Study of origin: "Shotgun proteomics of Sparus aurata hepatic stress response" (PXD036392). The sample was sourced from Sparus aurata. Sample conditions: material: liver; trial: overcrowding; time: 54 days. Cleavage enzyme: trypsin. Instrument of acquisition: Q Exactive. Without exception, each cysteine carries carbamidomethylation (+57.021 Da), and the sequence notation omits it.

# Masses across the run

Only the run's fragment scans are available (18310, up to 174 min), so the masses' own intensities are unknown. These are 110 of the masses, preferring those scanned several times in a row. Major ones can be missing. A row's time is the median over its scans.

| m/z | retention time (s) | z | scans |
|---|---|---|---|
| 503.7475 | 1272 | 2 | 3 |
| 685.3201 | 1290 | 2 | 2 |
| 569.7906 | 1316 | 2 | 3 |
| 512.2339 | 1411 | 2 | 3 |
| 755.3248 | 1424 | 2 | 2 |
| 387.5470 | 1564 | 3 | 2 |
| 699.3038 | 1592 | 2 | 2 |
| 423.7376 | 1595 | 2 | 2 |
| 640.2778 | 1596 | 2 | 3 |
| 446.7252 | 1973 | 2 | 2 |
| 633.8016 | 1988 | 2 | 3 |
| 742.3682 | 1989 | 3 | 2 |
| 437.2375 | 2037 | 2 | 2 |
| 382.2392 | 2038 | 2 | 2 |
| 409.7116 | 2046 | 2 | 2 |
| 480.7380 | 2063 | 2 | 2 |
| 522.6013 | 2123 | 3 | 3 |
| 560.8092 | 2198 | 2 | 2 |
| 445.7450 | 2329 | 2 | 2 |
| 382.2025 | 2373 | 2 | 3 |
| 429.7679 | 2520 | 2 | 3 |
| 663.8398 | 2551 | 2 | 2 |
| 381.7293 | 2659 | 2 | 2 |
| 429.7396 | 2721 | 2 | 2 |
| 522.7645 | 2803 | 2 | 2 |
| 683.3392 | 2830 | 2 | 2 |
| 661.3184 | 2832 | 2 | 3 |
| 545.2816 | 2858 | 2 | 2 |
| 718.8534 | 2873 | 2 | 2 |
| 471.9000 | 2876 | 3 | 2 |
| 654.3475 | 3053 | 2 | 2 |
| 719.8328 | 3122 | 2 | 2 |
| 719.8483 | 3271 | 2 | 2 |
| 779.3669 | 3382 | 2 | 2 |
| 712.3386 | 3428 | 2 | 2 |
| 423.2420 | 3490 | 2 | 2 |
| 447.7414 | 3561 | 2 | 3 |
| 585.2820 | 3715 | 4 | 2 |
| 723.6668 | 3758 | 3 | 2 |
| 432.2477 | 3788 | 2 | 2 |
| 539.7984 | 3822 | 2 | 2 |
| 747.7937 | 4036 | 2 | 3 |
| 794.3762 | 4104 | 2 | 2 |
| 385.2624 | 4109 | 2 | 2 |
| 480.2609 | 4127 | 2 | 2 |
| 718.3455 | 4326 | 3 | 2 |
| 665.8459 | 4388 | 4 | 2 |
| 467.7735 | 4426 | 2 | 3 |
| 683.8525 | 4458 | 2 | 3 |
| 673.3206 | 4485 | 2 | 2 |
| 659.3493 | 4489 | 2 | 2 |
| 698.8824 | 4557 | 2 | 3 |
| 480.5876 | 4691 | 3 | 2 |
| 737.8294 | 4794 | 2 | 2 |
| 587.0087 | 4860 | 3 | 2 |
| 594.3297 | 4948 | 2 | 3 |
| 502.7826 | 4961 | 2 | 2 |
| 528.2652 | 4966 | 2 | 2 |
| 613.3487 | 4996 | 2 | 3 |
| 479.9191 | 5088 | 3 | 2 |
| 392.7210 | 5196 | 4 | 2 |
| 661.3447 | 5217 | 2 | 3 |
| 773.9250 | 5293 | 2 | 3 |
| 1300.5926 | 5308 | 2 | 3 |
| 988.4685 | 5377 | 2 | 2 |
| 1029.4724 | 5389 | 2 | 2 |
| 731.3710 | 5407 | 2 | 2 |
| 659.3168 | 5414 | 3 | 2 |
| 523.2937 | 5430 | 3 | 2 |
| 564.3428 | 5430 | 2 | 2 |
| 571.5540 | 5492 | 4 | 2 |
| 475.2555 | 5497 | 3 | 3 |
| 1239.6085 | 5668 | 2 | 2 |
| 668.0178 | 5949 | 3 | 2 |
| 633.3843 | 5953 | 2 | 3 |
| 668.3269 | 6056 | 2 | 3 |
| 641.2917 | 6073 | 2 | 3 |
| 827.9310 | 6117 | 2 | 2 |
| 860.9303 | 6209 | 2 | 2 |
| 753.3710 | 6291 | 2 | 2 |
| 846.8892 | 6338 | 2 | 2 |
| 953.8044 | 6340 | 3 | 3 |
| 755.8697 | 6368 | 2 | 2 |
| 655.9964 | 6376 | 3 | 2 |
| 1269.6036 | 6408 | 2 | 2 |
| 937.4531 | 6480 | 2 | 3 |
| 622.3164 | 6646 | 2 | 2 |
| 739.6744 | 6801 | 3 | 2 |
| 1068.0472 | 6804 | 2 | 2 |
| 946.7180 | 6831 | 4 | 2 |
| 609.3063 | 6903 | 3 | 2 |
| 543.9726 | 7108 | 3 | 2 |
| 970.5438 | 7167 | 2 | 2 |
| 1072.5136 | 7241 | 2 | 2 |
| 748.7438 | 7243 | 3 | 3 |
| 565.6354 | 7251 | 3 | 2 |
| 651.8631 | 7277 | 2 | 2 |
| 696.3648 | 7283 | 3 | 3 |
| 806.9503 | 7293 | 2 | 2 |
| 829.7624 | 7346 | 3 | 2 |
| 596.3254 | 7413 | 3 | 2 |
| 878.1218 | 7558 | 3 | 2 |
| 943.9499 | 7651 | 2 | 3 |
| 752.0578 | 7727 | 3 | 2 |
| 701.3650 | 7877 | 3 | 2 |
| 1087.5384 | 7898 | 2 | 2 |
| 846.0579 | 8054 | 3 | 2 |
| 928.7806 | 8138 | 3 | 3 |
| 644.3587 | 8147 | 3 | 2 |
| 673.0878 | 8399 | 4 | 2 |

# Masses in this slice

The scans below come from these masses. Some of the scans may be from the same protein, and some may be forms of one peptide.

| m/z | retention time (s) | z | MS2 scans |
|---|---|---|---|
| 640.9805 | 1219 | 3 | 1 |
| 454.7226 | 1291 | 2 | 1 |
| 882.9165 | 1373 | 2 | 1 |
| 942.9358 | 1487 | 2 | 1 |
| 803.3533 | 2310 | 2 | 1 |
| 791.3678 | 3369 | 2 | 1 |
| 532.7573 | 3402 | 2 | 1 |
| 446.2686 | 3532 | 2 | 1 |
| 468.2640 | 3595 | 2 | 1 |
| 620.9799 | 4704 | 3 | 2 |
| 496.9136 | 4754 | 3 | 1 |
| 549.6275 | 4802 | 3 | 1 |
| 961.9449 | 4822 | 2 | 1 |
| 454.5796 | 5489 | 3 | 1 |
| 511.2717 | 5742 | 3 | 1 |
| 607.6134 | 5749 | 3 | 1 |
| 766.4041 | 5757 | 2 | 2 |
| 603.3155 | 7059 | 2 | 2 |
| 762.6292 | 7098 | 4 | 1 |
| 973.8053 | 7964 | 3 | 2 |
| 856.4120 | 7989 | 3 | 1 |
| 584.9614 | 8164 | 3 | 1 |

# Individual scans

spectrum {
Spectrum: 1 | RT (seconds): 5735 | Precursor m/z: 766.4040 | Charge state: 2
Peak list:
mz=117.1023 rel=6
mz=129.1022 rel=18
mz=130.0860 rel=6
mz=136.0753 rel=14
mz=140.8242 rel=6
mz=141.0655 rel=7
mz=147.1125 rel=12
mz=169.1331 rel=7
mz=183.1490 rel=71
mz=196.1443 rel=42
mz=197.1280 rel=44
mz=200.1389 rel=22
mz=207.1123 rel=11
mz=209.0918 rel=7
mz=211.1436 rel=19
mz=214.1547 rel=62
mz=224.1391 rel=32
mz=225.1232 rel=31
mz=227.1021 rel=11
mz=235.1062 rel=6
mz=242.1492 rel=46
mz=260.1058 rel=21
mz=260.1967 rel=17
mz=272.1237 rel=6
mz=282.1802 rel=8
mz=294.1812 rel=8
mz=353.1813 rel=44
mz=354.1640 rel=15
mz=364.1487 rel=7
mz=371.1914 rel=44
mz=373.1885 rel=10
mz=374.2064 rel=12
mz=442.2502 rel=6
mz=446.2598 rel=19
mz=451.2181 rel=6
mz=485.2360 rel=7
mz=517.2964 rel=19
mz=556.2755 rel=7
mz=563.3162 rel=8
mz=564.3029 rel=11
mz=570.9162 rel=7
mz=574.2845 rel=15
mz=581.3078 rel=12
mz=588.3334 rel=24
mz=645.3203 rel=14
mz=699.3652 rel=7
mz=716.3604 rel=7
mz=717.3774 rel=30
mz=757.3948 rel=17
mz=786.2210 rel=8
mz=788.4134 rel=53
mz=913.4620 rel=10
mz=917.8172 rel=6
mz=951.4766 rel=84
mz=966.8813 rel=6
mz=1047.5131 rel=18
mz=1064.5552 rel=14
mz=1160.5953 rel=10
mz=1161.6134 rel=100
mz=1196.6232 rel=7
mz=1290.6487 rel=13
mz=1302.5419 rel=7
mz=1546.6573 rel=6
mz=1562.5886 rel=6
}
Candidate: QLEPIYAEAAGELK (confidence 99%)
Source protein: Protein disulfide-isomerase (LOC115582785, A0A671XF93)
Matched peaks:
mz,ion
129.10,y1-H2O
130.09,y1-NH3
136.08,Imm-Y
147.11,y1
183.15,int PI-CO
207.11,int YA-CO
209.09,int EP-H2O
211.14,int PI
214.15,a2
224.14,b2-H2O
225.12,b2-NH3
227.10,int EP
235.11,int YA
242.15,b2
260.20,y2
272.12,int AEA
353.18,b3-H2O
354.16,b3-NH3
364.15,int YAE
371.19,b3
374.21,int PIY
446.26,y4
451.22,b4-NH3
517.30,y5
563.32,b5-H2O
564.30,b5-NH3
574.28,int PIYAE
581.31,y11²⁺
588.33,y6
645.32,int PIYAEA
699.37,y7-H2O
717.38,y7
757.39,p-H2O²⁺
788.41,y8
951.48,y9
1064.56,y10
1161.61,y11
1290.65,y12

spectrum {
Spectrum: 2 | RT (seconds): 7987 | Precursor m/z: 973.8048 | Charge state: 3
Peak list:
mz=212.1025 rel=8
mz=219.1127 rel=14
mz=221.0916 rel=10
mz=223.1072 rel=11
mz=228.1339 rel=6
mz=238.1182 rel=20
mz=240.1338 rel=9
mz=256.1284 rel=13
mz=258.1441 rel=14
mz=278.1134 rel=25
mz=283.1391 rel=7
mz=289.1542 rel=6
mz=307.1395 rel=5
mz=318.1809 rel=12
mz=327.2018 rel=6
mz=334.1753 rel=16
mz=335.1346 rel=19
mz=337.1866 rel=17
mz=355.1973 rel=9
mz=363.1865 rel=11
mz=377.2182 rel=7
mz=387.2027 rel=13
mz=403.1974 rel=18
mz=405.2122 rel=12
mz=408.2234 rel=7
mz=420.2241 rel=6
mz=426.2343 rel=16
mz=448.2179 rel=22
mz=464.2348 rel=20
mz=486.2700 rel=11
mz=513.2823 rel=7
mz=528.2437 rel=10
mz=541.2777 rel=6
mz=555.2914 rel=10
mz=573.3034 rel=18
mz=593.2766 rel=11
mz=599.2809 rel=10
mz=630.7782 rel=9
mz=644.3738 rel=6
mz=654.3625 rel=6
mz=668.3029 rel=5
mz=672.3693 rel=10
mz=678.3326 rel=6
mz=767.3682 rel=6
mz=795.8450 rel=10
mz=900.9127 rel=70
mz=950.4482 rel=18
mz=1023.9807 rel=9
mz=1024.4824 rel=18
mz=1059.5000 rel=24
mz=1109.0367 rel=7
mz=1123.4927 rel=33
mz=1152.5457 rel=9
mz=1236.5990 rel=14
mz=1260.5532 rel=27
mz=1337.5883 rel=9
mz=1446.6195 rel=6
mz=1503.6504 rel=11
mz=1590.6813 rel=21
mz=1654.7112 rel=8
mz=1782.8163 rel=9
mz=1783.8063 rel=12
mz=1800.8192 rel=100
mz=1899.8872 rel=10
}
Candidate: IGYNPASVAFVPISGWHGDNMLETSEK (confidence 99%)
Source protein: Elongation factor 1-alpha (LOC115578802, A0A671YVJ2)
Matched peaks:
mz,ion
212.10,int NP
219.11,int AF
221.09,int GY
238.12,int PAS-H2O
256.13,int PAS
258.14,y2-H2O
278.11,int YN
283.14,int NPA
318.18,int VAF
334.18,b3
335.13,int GYN
355.20,int PASV
363.19,y3
405.21,int SVAF
420.22,a4
426.23,int PASVA
448.22,b4
464.23,y4
528.24,b5-NH3
541.28,int PISGW
573.30,int PASVAF
593.28,y5
599.28,b6-NH3
630.78,y11²⁺
678.33,int PISGWH
795.85,y14²⁺
900.91,y16²⁺
950.45,y17²⁺
1023.98,y18²⁺
1024.48,y18²⁺ iso1
1059.50,y19²⁺
1109.04,y20²⁺
1123.49,y10
1152.55,y21²⁺
1236.60,y23²⁺
1260.55,y11
1446.62,y12
1503.65,y13
1590.68,y14
1782.82,y16-H2O
1783.81,y16-NH3
1800.82,y16
1899.89,y17

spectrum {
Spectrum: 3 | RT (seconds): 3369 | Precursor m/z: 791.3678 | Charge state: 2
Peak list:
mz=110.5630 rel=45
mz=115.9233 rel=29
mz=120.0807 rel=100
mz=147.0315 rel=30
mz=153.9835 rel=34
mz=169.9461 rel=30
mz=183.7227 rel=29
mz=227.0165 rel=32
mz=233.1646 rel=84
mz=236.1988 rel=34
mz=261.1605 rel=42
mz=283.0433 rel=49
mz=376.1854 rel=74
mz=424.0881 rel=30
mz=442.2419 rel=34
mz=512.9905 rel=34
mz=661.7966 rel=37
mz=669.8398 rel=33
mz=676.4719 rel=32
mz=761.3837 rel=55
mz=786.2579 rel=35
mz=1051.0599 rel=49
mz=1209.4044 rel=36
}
Candidate: FLDAGGEMPKEEMK (confidence 60%)
Source protein: Protein disulfide-isomerase (LOC115582785, A0A671XF93), if the peptide is right
Matched peaks:
mz,ion
120.08,Imm-F
233.16,a2
261.16,b2
376.19,b3
761.38,y6

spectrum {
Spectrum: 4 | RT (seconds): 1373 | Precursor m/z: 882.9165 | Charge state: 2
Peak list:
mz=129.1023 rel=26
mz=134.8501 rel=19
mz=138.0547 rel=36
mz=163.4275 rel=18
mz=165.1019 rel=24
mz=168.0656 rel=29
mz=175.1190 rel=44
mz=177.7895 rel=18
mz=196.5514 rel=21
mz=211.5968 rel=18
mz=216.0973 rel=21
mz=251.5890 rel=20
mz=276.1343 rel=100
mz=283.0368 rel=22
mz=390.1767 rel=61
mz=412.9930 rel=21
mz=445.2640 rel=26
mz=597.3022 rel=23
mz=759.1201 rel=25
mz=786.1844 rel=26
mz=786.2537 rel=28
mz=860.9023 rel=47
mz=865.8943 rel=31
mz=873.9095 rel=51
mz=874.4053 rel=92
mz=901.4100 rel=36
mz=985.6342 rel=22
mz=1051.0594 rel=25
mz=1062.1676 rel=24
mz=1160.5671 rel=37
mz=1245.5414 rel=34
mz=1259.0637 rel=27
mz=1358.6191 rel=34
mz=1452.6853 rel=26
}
Candidate: FQNINTENTEENRR (confidence 90%)
Source protein: Fructose-bisphosphate aldolase (ALDOA, A0A671VEZ0)
Matched peaks:
mz,ion
175.12,y1
216.10,int NT
276.13,b2
390.18,b3
445.26,y3
873.91,p-H2O²⁺
874.41,p-NH3²⁺
901.41,y7-NH3
1245.54,y10-NH3
1358.62,y11-NH3

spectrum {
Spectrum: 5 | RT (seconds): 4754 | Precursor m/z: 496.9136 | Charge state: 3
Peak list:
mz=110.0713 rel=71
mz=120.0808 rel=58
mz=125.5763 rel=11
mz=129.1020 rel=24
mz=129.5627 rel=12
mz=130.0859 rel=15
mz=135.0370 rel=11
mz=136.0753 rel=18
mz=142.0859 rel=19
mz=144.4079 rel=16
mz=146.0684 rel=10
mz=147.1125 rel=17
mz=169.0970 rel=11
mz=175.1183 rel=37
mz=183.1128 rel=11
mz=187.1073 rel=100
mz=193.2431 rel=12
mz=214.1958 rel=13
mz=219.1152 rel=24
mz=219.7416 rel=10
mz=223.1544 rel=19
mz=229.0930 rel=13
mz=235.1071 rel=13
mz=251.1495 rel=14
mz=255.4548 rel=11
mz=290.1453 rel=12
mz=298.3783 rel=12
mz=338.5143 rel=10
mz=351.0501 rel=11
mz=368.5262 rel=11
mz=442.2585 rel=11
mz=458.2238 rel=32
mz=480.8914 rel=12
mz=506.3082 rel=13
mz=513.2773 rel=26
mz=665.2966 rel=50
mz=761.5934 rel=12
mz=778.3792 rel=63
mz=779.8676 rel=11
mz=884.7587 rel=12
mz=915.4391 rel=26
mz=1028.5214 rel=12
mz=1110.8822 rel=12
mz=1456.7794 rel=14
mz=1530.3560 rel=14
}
Candidate: DVM(ox)VLHINNFDR (confidence 99%)
Source protein: Protein disulfide-isomerase (LOC115582785, A0A671XF93)
Matched peaks:
mz,ion
110.07,Imm-H
120.08,Imm-F
175.12,y1
187.11,a2
223.15,int LH-CO
229.09,int NN
251.15,int LH
290.15,y2
458.22,y7²⁺
665.30,y5
778.38,y6
915.44,y7
1028.52,y8

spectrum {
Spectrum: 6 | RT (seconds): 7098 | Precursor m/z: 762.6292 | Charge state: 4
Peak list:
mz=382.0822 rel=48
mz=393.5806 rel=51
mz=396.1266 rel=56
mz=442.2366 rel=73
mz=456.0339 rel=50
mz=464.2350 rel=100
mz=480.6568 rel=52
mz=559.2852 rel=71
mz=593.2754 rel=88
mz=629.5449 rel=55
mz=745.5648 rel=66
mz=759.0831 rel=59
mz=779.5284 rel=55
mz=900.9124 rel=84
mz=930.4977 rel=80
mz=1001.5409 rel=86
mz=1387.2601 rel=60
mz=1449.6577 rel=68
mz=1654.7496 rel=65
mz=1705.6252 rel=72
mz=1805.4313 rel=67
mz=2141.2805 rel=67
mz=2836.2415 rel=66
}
Relative to scan 2, this peptide measures about 128.10 Da heavier. Recurring here: scan 2's y4, y5 and y16²⁺.
Candidate: KIGYNPASVAFVPISGWHGDNMLETSEK (confidence 60%)
Source protein: Elongation factor 1-alpha (LOC115578802, A0A671YVJ2), if the peptide is right
Matched peaks:
mz,ion
464.24,y4
559.29,b5-NH3
593.28,y5
900.91,y16²⁺
930.50,b9
1001.54,b10

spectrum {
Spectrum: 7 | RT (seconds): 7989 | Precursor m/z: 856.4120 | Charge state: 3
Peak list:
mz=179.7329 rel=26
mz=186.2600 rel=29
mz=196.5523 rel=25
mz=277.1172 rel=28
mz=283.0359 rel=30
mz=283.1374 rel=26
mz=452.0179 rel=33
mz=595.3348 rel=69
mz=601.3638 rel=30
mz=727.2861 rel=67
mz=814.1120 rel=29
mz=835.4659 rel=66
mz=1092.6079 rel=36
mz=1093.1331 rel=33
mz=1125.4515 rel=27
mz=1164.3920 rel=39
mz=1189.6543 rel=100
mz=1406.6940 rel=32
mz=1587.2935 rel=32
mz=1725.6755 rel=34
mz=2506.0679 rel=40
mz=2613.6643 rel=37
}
Candidate: DAEPQQEEDPAPAPGSLSFALLER (confidence 60%)
Source protein: 2',3'-cyclic-nucleotide 3'-phosphodiesterase (cnp, A0A671XM69), if the peptide is right
Matched peaks:
mz,ion
595.33,y11²⁺
601.36,y5
727.29,int PQQEED
835.47,y7
1092.61,y10
1189.65,y11

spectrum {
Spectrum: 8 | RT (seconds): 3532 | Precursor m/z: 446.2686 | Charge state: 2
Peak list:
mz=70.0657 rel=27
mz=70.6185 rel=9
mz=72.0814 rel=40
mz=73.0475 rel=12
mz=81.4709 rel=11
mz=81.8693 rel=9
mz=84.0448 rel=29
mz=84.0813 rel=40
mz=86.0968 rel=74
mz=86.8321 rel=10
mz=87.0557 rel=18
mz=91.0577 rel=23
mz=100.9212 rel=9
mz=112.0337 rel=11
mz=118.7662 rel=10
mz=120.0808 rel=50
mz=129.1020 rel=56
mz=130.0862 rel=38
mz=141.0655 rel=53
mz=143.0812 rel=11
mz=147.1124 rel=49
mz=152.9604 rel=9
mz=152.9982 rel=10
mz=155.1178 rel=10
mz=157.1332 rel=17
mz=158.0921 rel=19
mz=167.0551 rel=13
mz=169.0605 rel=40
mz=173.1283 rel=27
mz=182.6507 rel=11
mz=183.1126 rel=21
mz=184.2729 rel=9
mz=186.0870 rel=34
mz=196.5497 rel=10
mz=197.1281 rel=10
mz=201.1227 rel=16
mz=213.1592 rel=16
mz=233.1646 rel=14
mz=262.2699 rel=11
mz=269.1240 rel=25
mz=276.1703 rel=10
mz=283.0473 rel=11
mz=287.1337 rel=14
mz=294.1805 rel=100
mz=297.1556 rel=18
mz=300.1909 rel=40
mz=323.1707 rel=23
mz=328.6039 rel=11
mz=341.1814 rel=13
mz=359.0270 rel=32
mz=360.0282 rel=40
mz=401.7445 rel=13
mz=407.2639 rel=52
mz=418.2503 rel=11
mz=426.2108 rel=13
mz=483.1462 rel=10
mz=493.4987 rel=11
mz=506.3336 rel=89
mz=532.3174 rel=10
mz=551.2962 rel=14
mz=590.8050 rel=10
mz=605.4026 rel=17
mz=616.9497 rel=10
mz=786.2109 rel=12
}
Candidate: ANTVVLFK (confidence 99%)
Source protein: Protein disulfide-isomerase (LOC115582785, A0A671XF93)
Matched peaks:
mz,ion
72.08,Imm-V
84.08,Imm-K-NH3
86.10,Imm-L/I
87.06,Imm-N
120.08,Imm-F
129.10,y1-H2O
130.09,y1-NH3
147.11,y1
158.09,a2
169.06,b2-NH3
173.13,int TV-CO
183.11,int TV-H2O
186.09,b2
201.12,int TV
213.16,int VL
269.12,b3-H2O
276.17,y2-H2O
287.13,b3
294.18,y2
300.19,int TVV
401.74,y7-H2O²⁺
407.26,y3
506.33,y4
605.40,y5

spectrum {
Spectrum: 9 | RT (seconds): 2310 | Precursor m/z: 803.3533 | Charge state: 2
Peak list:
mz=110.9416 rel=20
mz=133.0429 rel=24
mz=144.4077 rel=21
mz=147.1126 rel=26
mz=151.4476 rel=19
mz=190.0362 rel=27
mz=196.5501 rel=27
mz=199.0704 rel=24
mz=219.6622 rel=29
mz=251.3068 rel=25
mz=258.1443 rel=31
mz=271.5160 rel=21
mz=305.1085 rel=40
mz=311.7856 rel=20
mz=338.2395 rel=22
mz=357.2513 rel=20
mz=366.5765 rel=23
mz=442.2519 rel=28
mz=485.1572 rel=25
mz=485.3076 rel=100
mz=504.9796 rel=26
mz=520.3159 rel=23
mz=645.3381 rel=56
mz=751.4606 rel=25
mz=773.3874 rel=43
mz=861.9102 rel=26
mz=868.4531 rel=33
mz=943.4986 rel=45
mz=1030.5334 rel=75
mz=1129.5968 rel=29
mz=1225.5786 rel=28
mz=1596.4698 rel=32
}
Candidate: DDGCQSGIQCPIQK (confidence 90%)
Source protein: NPC intracellular cholesterol transporter 2 (NPC2, A0A671U8U5)
Matched peaks:
mz,ion
133.04,Imm-C(cam)
147.11,y1
258.14,y2-NH3
485.31,y4
645.34,y5
943.50,y8
1030.53,y9

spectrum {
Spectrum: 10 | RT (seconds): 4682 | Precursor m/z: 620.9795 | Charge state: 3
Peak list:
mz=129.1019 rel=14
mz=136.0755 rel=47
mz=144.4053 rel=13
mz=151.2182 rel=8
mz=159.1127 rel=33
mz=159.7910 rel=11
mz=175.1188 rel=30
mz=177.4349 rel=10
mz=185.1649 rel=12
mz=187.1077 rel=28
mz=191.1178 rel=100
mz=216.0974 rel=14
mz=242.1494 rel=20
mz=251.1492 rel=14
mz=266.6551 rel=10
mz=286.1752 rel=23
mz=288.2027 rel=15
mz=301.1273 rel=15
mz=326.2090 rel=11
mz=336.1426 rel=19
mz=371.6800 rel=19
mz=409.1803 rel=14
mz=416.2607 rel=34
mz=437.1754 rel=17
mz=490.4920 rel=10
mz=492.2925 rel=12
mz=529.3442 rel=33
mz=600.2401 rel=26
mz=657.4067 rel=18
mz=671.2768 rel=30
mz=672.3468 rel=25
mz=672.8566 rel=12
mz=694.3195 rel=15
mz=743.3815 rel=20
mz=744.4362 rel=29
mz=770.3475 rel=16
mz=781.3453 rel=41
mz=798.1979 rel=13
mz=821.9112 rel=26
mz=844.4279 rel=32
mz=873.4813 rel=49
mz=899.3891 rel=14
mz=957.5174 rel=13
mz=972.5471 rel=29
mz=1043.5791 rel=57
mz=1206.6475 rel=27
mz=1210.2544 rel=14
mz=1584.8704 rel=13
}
Candidate: AFPSDHYAVESQIQLR (confidence 99%)
Source protein: Kynureninase (KYNU, A0A671YWE1)
Matched peaks:
mz,ion
136.08,Imm-Y
175.12,y1
191.12,a2
216.10,int SQ
242.15,int QI
288.20,y2
301.13,int HY
416.26,y3
437.18,int PSDH
529.34,y4
600.24,int PSDHY
657.41,y5
671.28,int PSDHYA
744.44,y6
821.91,y14²⁺
873.48,y7
972.55,y8
1043.58,y9
1206.65,y10

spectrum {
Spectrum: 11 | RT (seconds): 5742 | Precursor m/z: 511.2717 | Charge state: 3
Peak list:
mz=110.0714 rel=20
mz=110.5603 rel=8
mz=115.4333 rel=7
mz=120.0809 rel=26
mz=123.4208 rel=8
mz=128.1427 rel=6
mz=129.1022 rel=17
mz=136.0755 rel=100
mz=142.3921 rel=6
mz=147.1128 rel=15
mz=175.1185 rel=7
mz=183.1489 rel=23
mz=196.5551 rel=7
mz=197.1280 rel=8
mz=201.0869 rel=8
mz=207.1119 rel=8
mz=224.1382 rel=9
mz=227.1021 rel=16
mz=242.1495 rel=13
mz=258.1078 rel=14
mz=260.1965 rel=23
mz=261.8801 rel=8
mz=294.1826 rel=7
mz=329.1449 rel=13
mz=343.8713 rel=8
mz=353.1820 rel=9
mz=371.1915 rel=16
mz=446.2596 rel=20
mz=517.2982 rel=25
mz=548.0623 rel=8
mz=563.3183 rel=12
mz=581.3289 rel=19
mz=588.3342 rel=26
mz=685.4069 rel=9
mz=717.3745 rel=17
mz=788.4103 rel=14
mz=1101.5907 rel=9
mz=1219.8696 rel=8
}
Same neutral mass as scan 1, at another charge and at about the same time. Shared peaks include scan 1's b3, y1, y2, y4, y5, y6, y7 and y8.
Candidate: QLEPIYAEAAGELK (confidence 99%)
Source protein: Protein disulfide-isomerase (LOC115582785, A0A671XF93)
Matched peaks:
mz,ion
129.10,y1-H2O
136.08,Imm-Y
147.11,y1
201.09,int AE
224.14,b2-H2O
227.10,int EP
242.15,b2
258.11,int AGE
260.20,y2
329.14,int EAAG
353.18,b3-H2O
371.19,b3
446.26,y4
517.30,y5
563.32,b5-H2O
581.33,b5
588.33,y6
717.37,y7
788.41,y8

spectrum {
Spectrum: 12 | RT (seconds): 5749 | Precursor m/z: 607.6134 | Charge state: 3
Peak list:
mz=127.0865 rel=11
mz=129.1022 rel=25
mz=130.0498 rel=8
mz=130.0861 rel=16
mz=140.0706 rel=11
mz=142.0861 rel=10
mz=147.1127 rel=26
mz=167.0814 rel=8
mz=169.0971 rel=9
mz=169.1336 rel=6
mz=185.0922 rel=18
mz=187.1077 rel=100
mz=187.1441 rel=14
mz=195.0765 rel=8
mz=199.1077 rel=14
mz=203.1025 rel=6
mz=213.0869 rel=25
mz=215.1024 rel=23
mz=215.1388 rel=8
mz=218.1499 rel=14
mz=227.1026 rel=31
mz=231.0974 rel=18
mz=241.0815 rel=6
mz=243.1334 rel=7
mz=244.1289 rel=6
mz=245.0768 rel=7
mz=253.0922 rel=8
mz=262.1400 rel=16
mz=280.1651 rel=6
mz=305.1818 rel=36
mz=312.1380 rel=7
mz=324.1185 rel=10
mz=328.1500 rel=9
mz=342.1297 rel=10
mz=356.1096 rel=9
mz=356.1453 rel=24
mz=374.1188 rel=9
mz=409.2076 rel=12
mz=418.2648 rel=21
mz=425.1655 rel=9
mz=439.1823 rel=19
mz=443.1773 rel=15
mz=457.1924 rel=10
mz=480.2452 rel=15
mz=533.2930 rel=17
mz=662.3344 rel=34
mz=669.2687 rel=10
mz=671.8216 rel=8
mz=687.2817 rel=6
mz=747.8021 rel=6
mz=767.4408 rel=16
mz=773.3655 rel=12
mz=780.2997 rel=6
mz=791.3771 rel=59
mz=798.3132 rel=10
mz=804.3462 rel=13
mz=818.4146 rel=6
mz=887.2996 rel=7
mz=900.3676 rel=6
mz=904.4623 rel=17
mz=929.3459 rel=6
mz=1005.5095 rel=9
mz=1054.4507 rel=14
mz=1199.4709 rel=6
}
Candidate: ETETPEETLEEDISAK (confidence 99%)
Source protein: Protein disulfide-isomerase (LOC115582785, A0A671XF93)
Matched peaks:
mz,ion
129.10,y1-H2O
130.09,y1-NH3
147.11,y1
203.10,a2
213.09,b2-H2O
218.15,y2
231.10,b2
305.18,y3
328.15,int ETP
342.13,b3-H2O
356.11,int EED-H2O
356.15,int PEE
374.12,int EED
418.26,y4
443.18,b4-H2O
457.19,int ETPE
533.29,y5
662.33,y6
669.27,b6-H2O
671.82,y12-H2O²⁺
687.28,b6
773.37,y7-H2O
791.38,y7
798.31,b7-H2O
904.46,y8
1005.51,y9

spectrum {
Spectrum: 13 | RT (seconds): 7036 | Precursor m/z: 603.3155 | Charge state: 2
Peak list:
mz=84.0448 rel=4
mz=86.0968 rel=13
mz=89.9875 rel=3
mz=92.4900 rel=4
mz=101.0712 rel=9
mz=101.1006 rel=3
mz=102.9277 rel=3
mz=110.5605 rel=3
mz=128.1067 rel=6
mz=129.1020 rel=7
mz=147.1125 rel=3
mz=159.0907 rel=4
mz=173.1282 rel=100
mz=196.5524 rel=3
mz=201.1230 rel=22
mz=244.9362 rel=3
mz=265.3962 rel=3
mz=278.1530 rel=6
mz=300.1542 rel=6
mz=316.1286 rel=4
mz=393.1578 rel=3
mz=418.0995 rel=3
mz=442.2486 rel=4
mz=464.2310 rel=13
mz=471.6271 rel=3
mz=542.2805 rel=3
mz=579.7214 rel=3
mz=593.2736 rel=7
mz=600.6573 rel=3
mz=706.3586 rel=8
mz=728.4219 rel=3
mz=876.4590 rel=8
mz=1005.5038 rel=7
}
Candidate: TVEGIIEWMK (confidence 99%)
Source protein: Protein disulfide-isomerase (LOC115582785, A0A671XF93)
Matched peaks:
mz,ion
84.04,Imm-E-H2O
86.10,Imm-L/I
129.10,y1-H2O
147.11,y1
159.09,Imm-W
173.13,a2
201.12,b2
278.15,y2
300.15,int EGI
316.13,int EW
464.23,y3
593.27,y4
706.36,y5
876.46,y7
1005.50,y8

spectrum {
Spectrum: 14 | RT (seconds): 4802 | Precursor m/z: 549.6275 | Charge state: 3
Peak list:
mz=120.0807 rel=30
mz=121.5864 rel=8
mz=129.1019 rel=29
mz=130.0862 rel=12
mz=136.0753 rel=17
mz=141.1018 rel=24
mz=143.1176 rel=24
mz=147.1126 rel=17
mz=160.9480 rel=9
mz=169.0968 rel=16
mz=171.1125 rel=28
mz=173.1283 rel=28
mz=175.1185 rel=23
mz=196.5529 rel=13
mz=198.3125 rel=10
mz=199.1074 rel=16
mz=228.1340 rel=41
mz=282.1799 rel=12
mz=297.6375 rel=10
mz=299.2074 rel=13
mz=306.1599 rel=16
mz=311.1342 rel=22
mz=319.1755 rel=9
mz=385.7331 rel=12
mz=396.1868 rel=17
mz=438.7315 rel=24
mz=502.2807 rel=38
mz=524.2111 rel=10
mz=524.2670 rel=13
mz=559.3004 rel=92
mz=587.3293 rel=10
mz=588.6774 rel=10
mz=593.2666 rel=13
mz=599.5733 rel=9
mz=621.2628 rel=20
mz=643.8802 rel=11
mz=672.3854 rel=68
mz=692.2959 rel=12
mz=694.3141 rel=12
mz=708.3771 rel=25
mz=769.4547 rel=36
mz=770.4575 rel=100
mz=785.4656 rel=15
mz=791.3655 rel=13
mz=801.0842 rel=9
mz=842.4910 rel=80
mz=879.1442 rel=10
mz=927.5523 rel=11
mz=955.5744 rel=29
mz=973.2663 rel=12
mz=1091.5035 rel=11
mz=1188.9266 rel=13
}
Candidate: APEEQHLGILGPVMR (confidence 99%)
Source protein: Hephaestin (CP, A0A671YT73)
Matched peaks:
mz,ion
141.10,a2
169.10,b2
175.12,y1
306.16,y2
502.28,y4
524.21,int EEQH
559.30,y5
621.26,int PEEQH
672.39,y6
692.30,b6
785.47,y7
842.49,y8
955.57,y9

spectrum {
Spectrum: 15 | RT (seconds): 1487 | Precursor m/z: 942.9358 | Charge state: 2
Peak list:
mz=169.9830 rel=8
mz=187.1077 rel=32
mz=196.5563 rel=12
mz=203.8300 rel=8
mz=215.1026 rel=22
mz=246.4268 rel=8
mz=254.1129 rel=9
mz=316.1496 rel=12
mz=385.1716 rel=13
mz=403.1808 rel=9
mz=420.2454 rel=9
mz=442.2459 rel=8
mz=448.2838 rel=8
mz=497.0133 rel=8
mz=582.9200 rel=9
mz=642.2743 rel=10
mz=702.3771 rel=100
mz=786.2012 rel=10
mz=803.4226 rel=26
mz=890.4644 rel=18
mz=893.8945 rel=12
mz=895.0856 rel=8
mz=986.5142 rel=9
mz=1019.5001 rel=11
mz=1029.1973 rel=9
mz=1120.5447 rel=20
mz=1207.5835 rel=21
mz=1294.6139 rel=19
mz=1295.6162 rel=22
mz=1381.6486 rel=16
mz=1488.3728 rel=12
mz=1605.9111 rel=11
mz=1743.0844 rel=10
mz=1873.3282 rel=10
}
Candidate: DVTSTSSSTESTPGQSSVK (confidence 99%)
Source protein: KN motif and ankyrin repeat domain-containing protein 2 (KANK2, A0A671UMQ2)
Matched peaks:
mz,ion
187.11,a2
215.10,b2
316.15,b3
385.17,b4-H2O
403.18,b4
420.25,y4
702.38,y7
803.42,y8
890.46,y9
1019.50,y10
1120.54,y11
1207.58,y12
1294.61,y13
1295.62,y13 iso1
1381.65,y14

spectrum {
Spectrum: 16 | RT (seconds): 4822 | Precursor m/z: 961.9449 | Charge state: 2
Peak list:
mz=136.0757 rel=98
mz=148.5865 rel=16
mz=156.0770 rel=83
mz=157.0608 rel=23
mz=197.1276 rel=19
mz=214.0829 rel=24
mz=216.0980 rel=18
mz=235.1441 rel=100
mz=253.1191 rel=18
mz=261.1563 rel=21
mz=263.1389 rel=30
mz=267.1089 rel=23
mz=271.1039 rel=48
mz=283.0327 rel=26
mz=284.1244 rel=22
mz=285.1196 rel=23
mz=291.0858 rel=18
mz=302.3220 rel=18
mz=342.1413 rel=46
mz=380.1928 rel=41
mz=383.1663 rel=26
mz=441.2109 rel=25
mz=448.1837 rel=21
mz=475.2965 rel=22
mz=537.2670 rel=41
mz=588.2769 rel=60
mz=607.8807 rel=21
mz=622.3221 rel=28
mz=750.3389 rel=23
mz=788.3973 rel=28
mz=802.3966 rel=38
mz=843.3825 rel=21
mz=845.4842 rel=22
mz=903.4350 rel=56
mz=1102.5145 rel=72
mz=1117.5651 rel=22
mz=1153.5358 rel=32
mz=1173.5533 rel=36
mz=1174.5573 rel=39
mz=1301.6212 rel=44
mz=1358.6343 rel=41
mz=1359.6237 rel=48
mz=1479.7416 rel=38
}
Candidate: YVSSGAGGAAAQDSLFVADH (confidence 99%)
Source protein: Fructose-bisphosphate aldolase (ALDOA, A0A671VEZ0)
Matched peaks:
mz,ion
136.08,Imm-Y
156.08,y1
216.10,int SGA
235.14,a2
263.14,b2
271.10,y2
342.14,y3
441.21,y4
588.28,y5
750.34,b9
788.40,y7
1102.51,y10
1173.55,y11
1174.56,y11 iso1
1301.62,y13
1358.63,y14

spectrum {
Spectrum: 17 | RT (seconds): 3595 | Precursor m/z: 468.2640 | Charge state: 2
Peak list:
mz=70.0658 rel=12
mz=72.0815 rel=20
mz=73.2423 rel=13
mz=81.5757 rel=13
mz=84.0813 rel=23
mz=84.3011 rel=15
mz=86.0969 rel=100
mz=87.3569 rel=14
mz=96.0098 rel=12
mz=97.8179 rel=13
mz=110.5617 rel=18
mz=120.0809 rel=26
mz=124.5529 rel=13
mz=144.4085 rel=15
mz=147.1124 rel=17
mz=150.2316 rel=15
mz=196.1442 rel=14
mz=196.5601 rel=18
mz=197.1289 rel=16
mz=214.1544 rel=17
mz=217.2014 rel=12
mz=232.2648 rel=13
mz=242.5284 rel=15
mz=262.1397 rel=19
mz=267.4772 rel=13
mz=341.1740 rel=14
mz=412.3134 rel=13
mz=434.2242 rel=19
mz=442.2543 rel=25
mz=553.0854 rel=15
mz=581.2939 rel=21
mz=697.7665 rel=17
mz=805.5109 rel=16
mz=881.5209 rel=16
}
Candidate: QLLFTADK (confidence 98%)
Source protein: Fructose-bisphosphate aldolase (ALDOA, A0A671VEZ0)
Matched peaks:
mz,ion
84.08,Imm-K-NH3
86.10,Imm-L/I
120.08,Imm-F
147.11,y1
214.15,a2
262.14,y2
434.22,y4
581.29,y5

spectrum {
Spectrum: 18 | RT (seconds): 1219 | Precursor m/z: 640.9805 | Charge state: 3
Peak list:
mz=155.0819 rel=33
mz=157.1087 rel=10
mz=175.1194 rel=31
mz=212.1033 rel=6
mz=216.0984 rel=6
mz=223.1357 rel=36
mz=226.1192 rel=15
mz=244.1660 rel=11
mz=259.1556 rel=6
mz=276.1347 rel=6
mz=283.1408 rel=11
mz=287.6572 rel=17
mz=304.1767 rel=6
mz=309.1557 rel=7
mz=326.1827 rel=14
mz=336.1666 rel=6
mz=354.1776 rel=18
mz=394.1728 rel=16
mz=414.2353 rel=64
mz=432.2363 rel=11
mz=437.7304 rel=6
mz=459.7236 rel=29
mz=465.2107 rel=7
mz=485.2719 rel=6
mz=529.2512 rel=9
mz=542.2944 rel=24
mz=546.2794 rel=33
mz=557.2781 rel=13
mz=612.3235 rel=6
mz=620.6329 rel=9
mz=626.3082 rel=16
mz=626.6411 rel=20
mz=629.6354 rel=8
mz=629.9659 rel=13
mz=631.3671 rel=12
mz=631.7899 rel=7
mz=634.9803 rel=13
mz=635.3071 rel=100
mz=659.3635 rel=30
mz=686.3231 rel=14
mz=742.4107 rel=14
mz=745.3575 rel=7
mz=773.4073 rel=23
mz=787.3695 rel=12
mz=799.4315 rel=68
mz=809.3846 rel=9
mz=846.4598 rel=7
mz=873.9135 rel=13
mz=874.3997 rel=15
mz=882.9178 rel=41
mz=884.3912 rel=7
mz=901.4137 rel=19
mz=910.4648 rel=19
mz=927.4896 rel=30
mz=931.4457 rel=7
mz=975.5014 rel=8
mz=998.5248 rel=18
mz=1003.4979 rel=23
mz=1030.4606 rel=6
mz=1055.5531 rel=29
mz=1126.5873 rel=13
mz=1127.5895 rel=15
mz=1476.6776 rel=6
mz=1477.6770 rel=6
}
Relative to scan 4, the neutral mass is about 156.10 Da heavier. Recurring here: scan 4's y1. Shifted by that mass: that scan's b2 to 432.24 (b3 here), b3 to 546.28 (b4 here).
Candidate: RFQNINTENTEENRR (confidence 99%)
Source protein: Fructose-bisphosphate aldolase (ALDOA, A0A671VEZ0)
Matched peaks:
mz,ion
157.11,y1-H2O
175.12,y1
216.10,int NT
223.14,y3²⁺
276.13,int FQ
287.66,y4²⁺
304.18,b2
432.24,b3
437.73,b7²⁺
459.72,y7²⁺
529.25,b4-NH3
546.28,b4
557.28,y4-NH3
631.37,a5
631.79,y10²⁺
634.98,p-H2O³⁺
635.31,p-NH3³⁺
659.36,b5
686.32,y5-NH3
745.36,y12²⁺
773.41,b6
787.37,y6-NH3
809.38,y13²⁺
873.91,b14²⁺
874.40,y14-NH3²⁺
882.92,y14²⁺
901.41,y7-NH3
975.50,a8
1003.50,b8
1030.46,y8-NH3
1476.68,b12
1477.68,b12 iso1

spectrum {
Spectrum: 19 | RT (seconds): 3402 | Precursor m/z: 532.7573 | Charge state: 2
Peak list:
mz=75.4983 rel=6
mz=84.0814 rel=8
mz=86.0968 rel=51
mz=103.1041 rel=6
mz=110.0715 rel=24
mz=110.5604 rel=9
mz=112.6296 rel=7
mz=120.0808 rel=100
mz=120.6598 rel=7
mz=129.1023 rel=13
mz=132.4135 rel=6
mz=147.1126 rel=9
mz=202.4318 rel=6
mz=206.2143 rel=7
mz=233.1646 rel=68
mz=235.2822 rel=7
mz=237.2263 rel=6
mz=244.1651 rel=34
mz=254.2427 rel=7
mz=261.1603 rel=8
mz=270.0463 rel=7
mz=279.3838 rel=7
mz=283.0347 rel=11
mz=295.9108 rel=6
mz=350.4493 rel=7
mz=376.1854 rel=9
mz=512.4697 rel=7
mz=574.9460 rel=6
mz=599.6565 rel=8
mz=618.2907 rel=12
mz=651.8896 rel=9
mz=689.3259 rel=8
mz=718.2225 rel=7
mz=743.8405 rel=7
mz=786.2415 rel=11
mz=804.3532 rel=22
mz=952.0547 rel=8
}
Candidate: FLDAGGEMPK (confidence 99%)
Source protein: Protein disulfide-isomerase (LOC115582785, A0A671XF93)
Matched peaks:
mz,ion
84.08,Imm-K-NH3
86.10,Imm-L/I
120.08,Imm-F
129.10,y1-H2O
147.11,y1
233.16,a2
244.17,y2
261.16,b2
376.19,b3
618.29,y6
689.33,y7
804.35,y8

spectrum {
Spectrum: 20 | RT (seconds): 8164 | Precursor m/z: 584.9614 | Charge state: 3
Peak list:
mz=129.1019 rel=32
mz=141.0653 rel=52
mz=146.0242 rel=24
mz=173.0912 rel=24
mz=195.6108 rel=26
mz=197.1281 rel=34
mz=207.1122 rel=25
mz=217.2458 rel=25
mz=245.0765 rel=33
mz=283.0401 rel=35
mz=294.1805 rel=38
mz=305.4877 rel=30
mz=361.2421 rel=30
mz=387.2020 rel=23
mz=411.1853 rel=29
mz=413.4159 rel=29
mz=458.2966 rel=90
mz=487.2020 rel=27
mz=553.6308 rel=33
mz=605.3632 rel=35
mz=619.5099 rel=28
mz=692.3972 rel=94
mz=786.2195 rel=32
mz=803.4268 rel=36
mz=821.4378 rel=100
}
Candidate: ELADEFNIESFPTLK (confidence 90%)
Source protein: Protein disulfide-isomerase (LOC115582785, A0A671XF93)
Matched peaks:
mz,ion
129.10,y1-H2O
245.08,int DE
294.18,y5-H2O²⁺
361.24,y3
411.19,b4-H2O
458.30,y4
605.36,y5
692.40,y6
803.43,y7-H2O
821.44,y7

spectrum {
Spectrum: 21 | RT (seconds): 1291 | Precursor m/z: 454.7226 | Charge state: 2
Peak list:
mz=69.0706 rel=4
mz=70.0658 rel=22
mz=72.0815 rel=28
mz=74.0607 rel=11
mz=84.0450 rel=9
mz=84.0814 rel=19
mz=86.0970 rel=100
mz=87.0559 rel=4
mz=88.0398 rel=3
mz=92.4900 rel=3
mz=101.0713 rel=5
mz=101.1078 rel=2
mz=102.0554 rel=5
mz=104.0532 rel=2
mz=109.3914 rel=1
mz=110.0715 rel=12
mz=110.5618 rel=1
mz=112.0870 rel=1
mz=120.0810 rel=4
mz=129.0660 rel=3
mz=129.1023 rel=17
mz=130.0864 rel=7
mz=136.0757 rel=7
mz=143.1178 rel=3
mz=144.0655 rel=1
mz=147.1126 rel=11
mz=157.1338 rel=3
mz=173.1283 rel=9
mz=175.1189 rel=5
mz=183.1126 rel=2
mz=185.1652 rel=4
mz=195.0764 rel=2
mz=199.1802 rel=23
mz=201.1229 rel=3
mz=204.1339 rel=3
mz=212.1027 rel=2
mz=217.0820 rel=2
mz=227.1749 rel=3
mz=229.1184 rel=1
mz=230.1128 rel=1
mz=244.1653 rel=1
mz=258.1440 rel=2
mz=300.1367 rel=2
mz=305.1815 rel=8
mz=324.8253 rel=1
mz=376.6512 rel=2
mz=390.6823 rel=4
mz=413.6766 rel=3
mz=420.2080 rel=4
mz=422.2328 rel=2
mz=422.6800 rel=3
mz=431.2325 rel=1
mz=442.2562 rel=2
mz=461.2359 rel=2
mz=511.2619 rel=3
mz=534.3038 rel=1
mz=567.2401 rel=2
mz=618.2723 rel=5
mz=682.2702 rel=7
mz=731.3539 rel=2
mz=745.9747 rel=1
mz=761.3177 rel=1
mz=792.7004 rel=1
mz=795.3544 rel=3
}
Candidate: IIDM(ox)DTGK (confidence 99%)
Source protein: Protein disulfide-isomerase (LOC115582785, A0A671XF93)
Matched peaks:
mz,ion
74.06,Imm-T
84.08,Imm-K-NH3
86.10,Imm-L/I
88.04,Imm-D
101.11,Imm-K
104.05,Imm-M
129.10,y1-H2O
130.09,y1-NH3
147.11,y1
199.18,a2
201.12,int ID-CO
204.13,y2
217.08,int DT
227.17,b2
229.12,int ID
305.18,y3
420.21,y4
567.24,y5
618.27,y6-CH4SO
682.27,y6
731.35,y7-CH4SO
795.35,y7

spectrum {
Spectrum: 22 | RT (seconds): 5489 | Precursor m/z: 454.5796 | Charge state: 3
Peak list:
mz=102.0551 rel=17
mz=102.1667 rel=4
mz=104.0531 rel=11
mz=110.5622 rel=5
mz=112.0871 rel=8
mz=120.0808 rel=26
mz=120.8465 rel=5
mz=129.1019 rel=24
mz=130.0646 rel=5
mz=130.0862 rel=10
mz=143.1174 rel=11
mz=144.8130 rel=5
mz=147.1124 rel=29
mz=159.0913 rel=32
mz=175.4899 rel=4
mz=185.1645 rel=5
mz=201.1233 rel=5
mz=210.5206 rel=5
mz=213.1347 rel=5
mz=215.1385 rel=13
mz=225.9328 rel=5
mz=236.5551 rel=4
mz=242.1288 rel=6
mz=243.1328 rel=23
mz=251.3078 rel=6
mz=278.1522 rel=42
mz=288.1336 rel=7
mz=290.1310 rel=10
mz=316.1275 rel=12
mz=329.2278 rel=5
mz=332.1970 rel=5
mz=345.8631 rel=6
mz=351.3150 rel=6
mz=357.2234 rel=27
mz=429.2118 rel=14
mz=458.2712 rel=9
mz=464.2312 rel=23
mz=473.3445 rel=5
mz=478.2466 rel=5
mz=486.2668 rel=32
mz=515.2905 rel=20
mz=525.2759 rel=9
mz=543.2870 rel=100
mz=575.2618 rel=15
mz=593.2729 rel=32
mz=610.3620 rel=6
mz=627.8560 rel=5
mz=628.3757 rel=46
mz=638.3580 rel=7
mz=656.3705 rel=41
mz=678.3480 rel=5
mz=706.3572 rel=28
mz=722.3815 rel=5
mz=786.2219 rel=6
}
Compared with scan 13, this peptide measures about 156.10 Da heavier. The peaks in common include scan 13's y1, y2, y3, y4 and y5. Shifted by that mass: scan 13's b2 to 357.22 (b3 here).
Candidate: RTVEGIIEWMK (confidence 99%)
Source protein: Protein disulfide-isomerase (LOC115582785, A0A671XF93)
Matched peaks:
mz,ion
102.06,Imm-E
104.05,Imm-M
112.09,Imm-R-NH3
129.10,y1-H2O
130.09,y1-NH3
147.11,y1
159.09,Imm-W
201.12,int TV
215.14,int IE-CO
243.13,int IE
278.15,y2
288.13,y4-H2O²⁺
316.13,int EW
329.23,a3
357.22,b3
429.21,int IEW
458.27,a4
464.23,y3
486.27,b4
515.29,a5
525.28,b5-H2O
543.29,b5
575.26,y4-H2O
593.27,y4
628.38,a6
638.36,b6-H2O
656.37,b6
706.36,y5

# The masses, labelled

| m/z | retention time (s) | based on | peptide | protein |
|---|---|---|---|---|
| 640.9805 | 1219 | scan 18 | RFQNINTENTEENRR | ALDOA |
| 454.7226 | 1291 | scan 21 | IIDM(ox)DTGK | Protein disulfide-isomerase (A0A671XF93) |
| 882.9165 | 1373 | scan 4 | FQNINTENTEENRR | ALDOA |
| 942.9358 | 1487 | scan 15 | DVTSTSSSTESTPGQSSVK | KANK2 |
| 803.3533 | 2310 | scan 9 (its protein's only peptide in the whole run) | DDGCQSGIQCPIQK | NPC2 (rests on one peptide) |
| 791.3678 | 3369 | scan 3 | FLDAGGEMPKEEMK (uncertain) | Protein disulfide-isomerase (A0A671XF93), if the peptide is right |
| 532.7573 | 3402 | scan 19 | FLDAGGEMPK | Protein disulfide-isomerase (A0A671XF93) |
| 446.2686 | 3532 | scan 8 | ANTVVLFK | Protein disulfide-isomerase (A0A671XF93) |
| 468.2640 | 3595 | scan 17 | QLLFTADK | ALDOA |
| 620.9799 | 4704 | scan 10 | AFPSDHYAVESQIQLR | KYNU |
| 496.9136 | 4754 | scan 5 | DVM(ox)VLHINNFDR | Protein disulfide-isomerase (A0A671XF93) |
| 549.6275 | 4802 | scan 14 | APEEQHLGILGPVMR | Hephaestin (A0A671YT73) |
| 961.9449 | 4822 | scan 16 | YVSSGAGGAAAQDSLFVADH | ALDOA |
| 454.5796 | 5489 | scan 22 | RTVEGIIEWMK | Protein disulfide-isomerase (A0A671XF93) |
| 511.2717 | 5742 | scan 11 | QLEPIYAEAAGELK | Protein disulfide-isomerase (A0A671XF93) |
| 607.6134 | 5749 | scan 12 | ETETPEETLEEDISAK | Protein disulfide-isomerase (A0A671XF93) |
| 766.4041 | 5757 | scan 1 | QLEPIYAEAAGELK | Protein disulfide-isomerase (A0A671XF93) |
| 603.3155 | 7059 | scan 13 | TVEGIIEWMK | Protein disulfide-isomerase (A0A671XF93) |
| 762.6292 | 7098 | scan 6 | KIGYNPASVAFVPISGWHGDNMLETSEK (uncertain) | Elongation factor 1-alpha (A0A671YVJ2), if the peptide is right |
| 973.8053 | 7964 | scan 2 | IGYNPASVAFVPISGWHGDNMLETSEK | Elongation factor 1-alpha (A0A671YVJ2) |
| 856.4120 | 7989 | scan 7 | DAEPQQEEDPAPAPGSLSFALLER (uncertain) | cnp, if the peptide is right |
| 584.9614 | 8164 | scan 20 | ELADEFNIESFPTLK | Protein disulfide-isomerase (A0A671XF93) |

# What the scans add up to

- Scans 1, 5, 8, 11, 12, 13, 19, 20, 21 and 22: 9 peptides of Protein disulfide-isomerase (LOC115582785, A0A671XF93). These scans cover residues 33-48, 72-83, 105-118, 136-150, 167-177, 247-254, 366-373 and 516-525 of its 604 residues. Scan 3 may belong here too.
- Scans 4, 16, 17 and 18: 4 peptides of Fructose-bisphosphate aldolase (ALDOA, A0A671VEZ0). These scans cover residues 43-57, 61-68 and 343-362 of its 364 residues.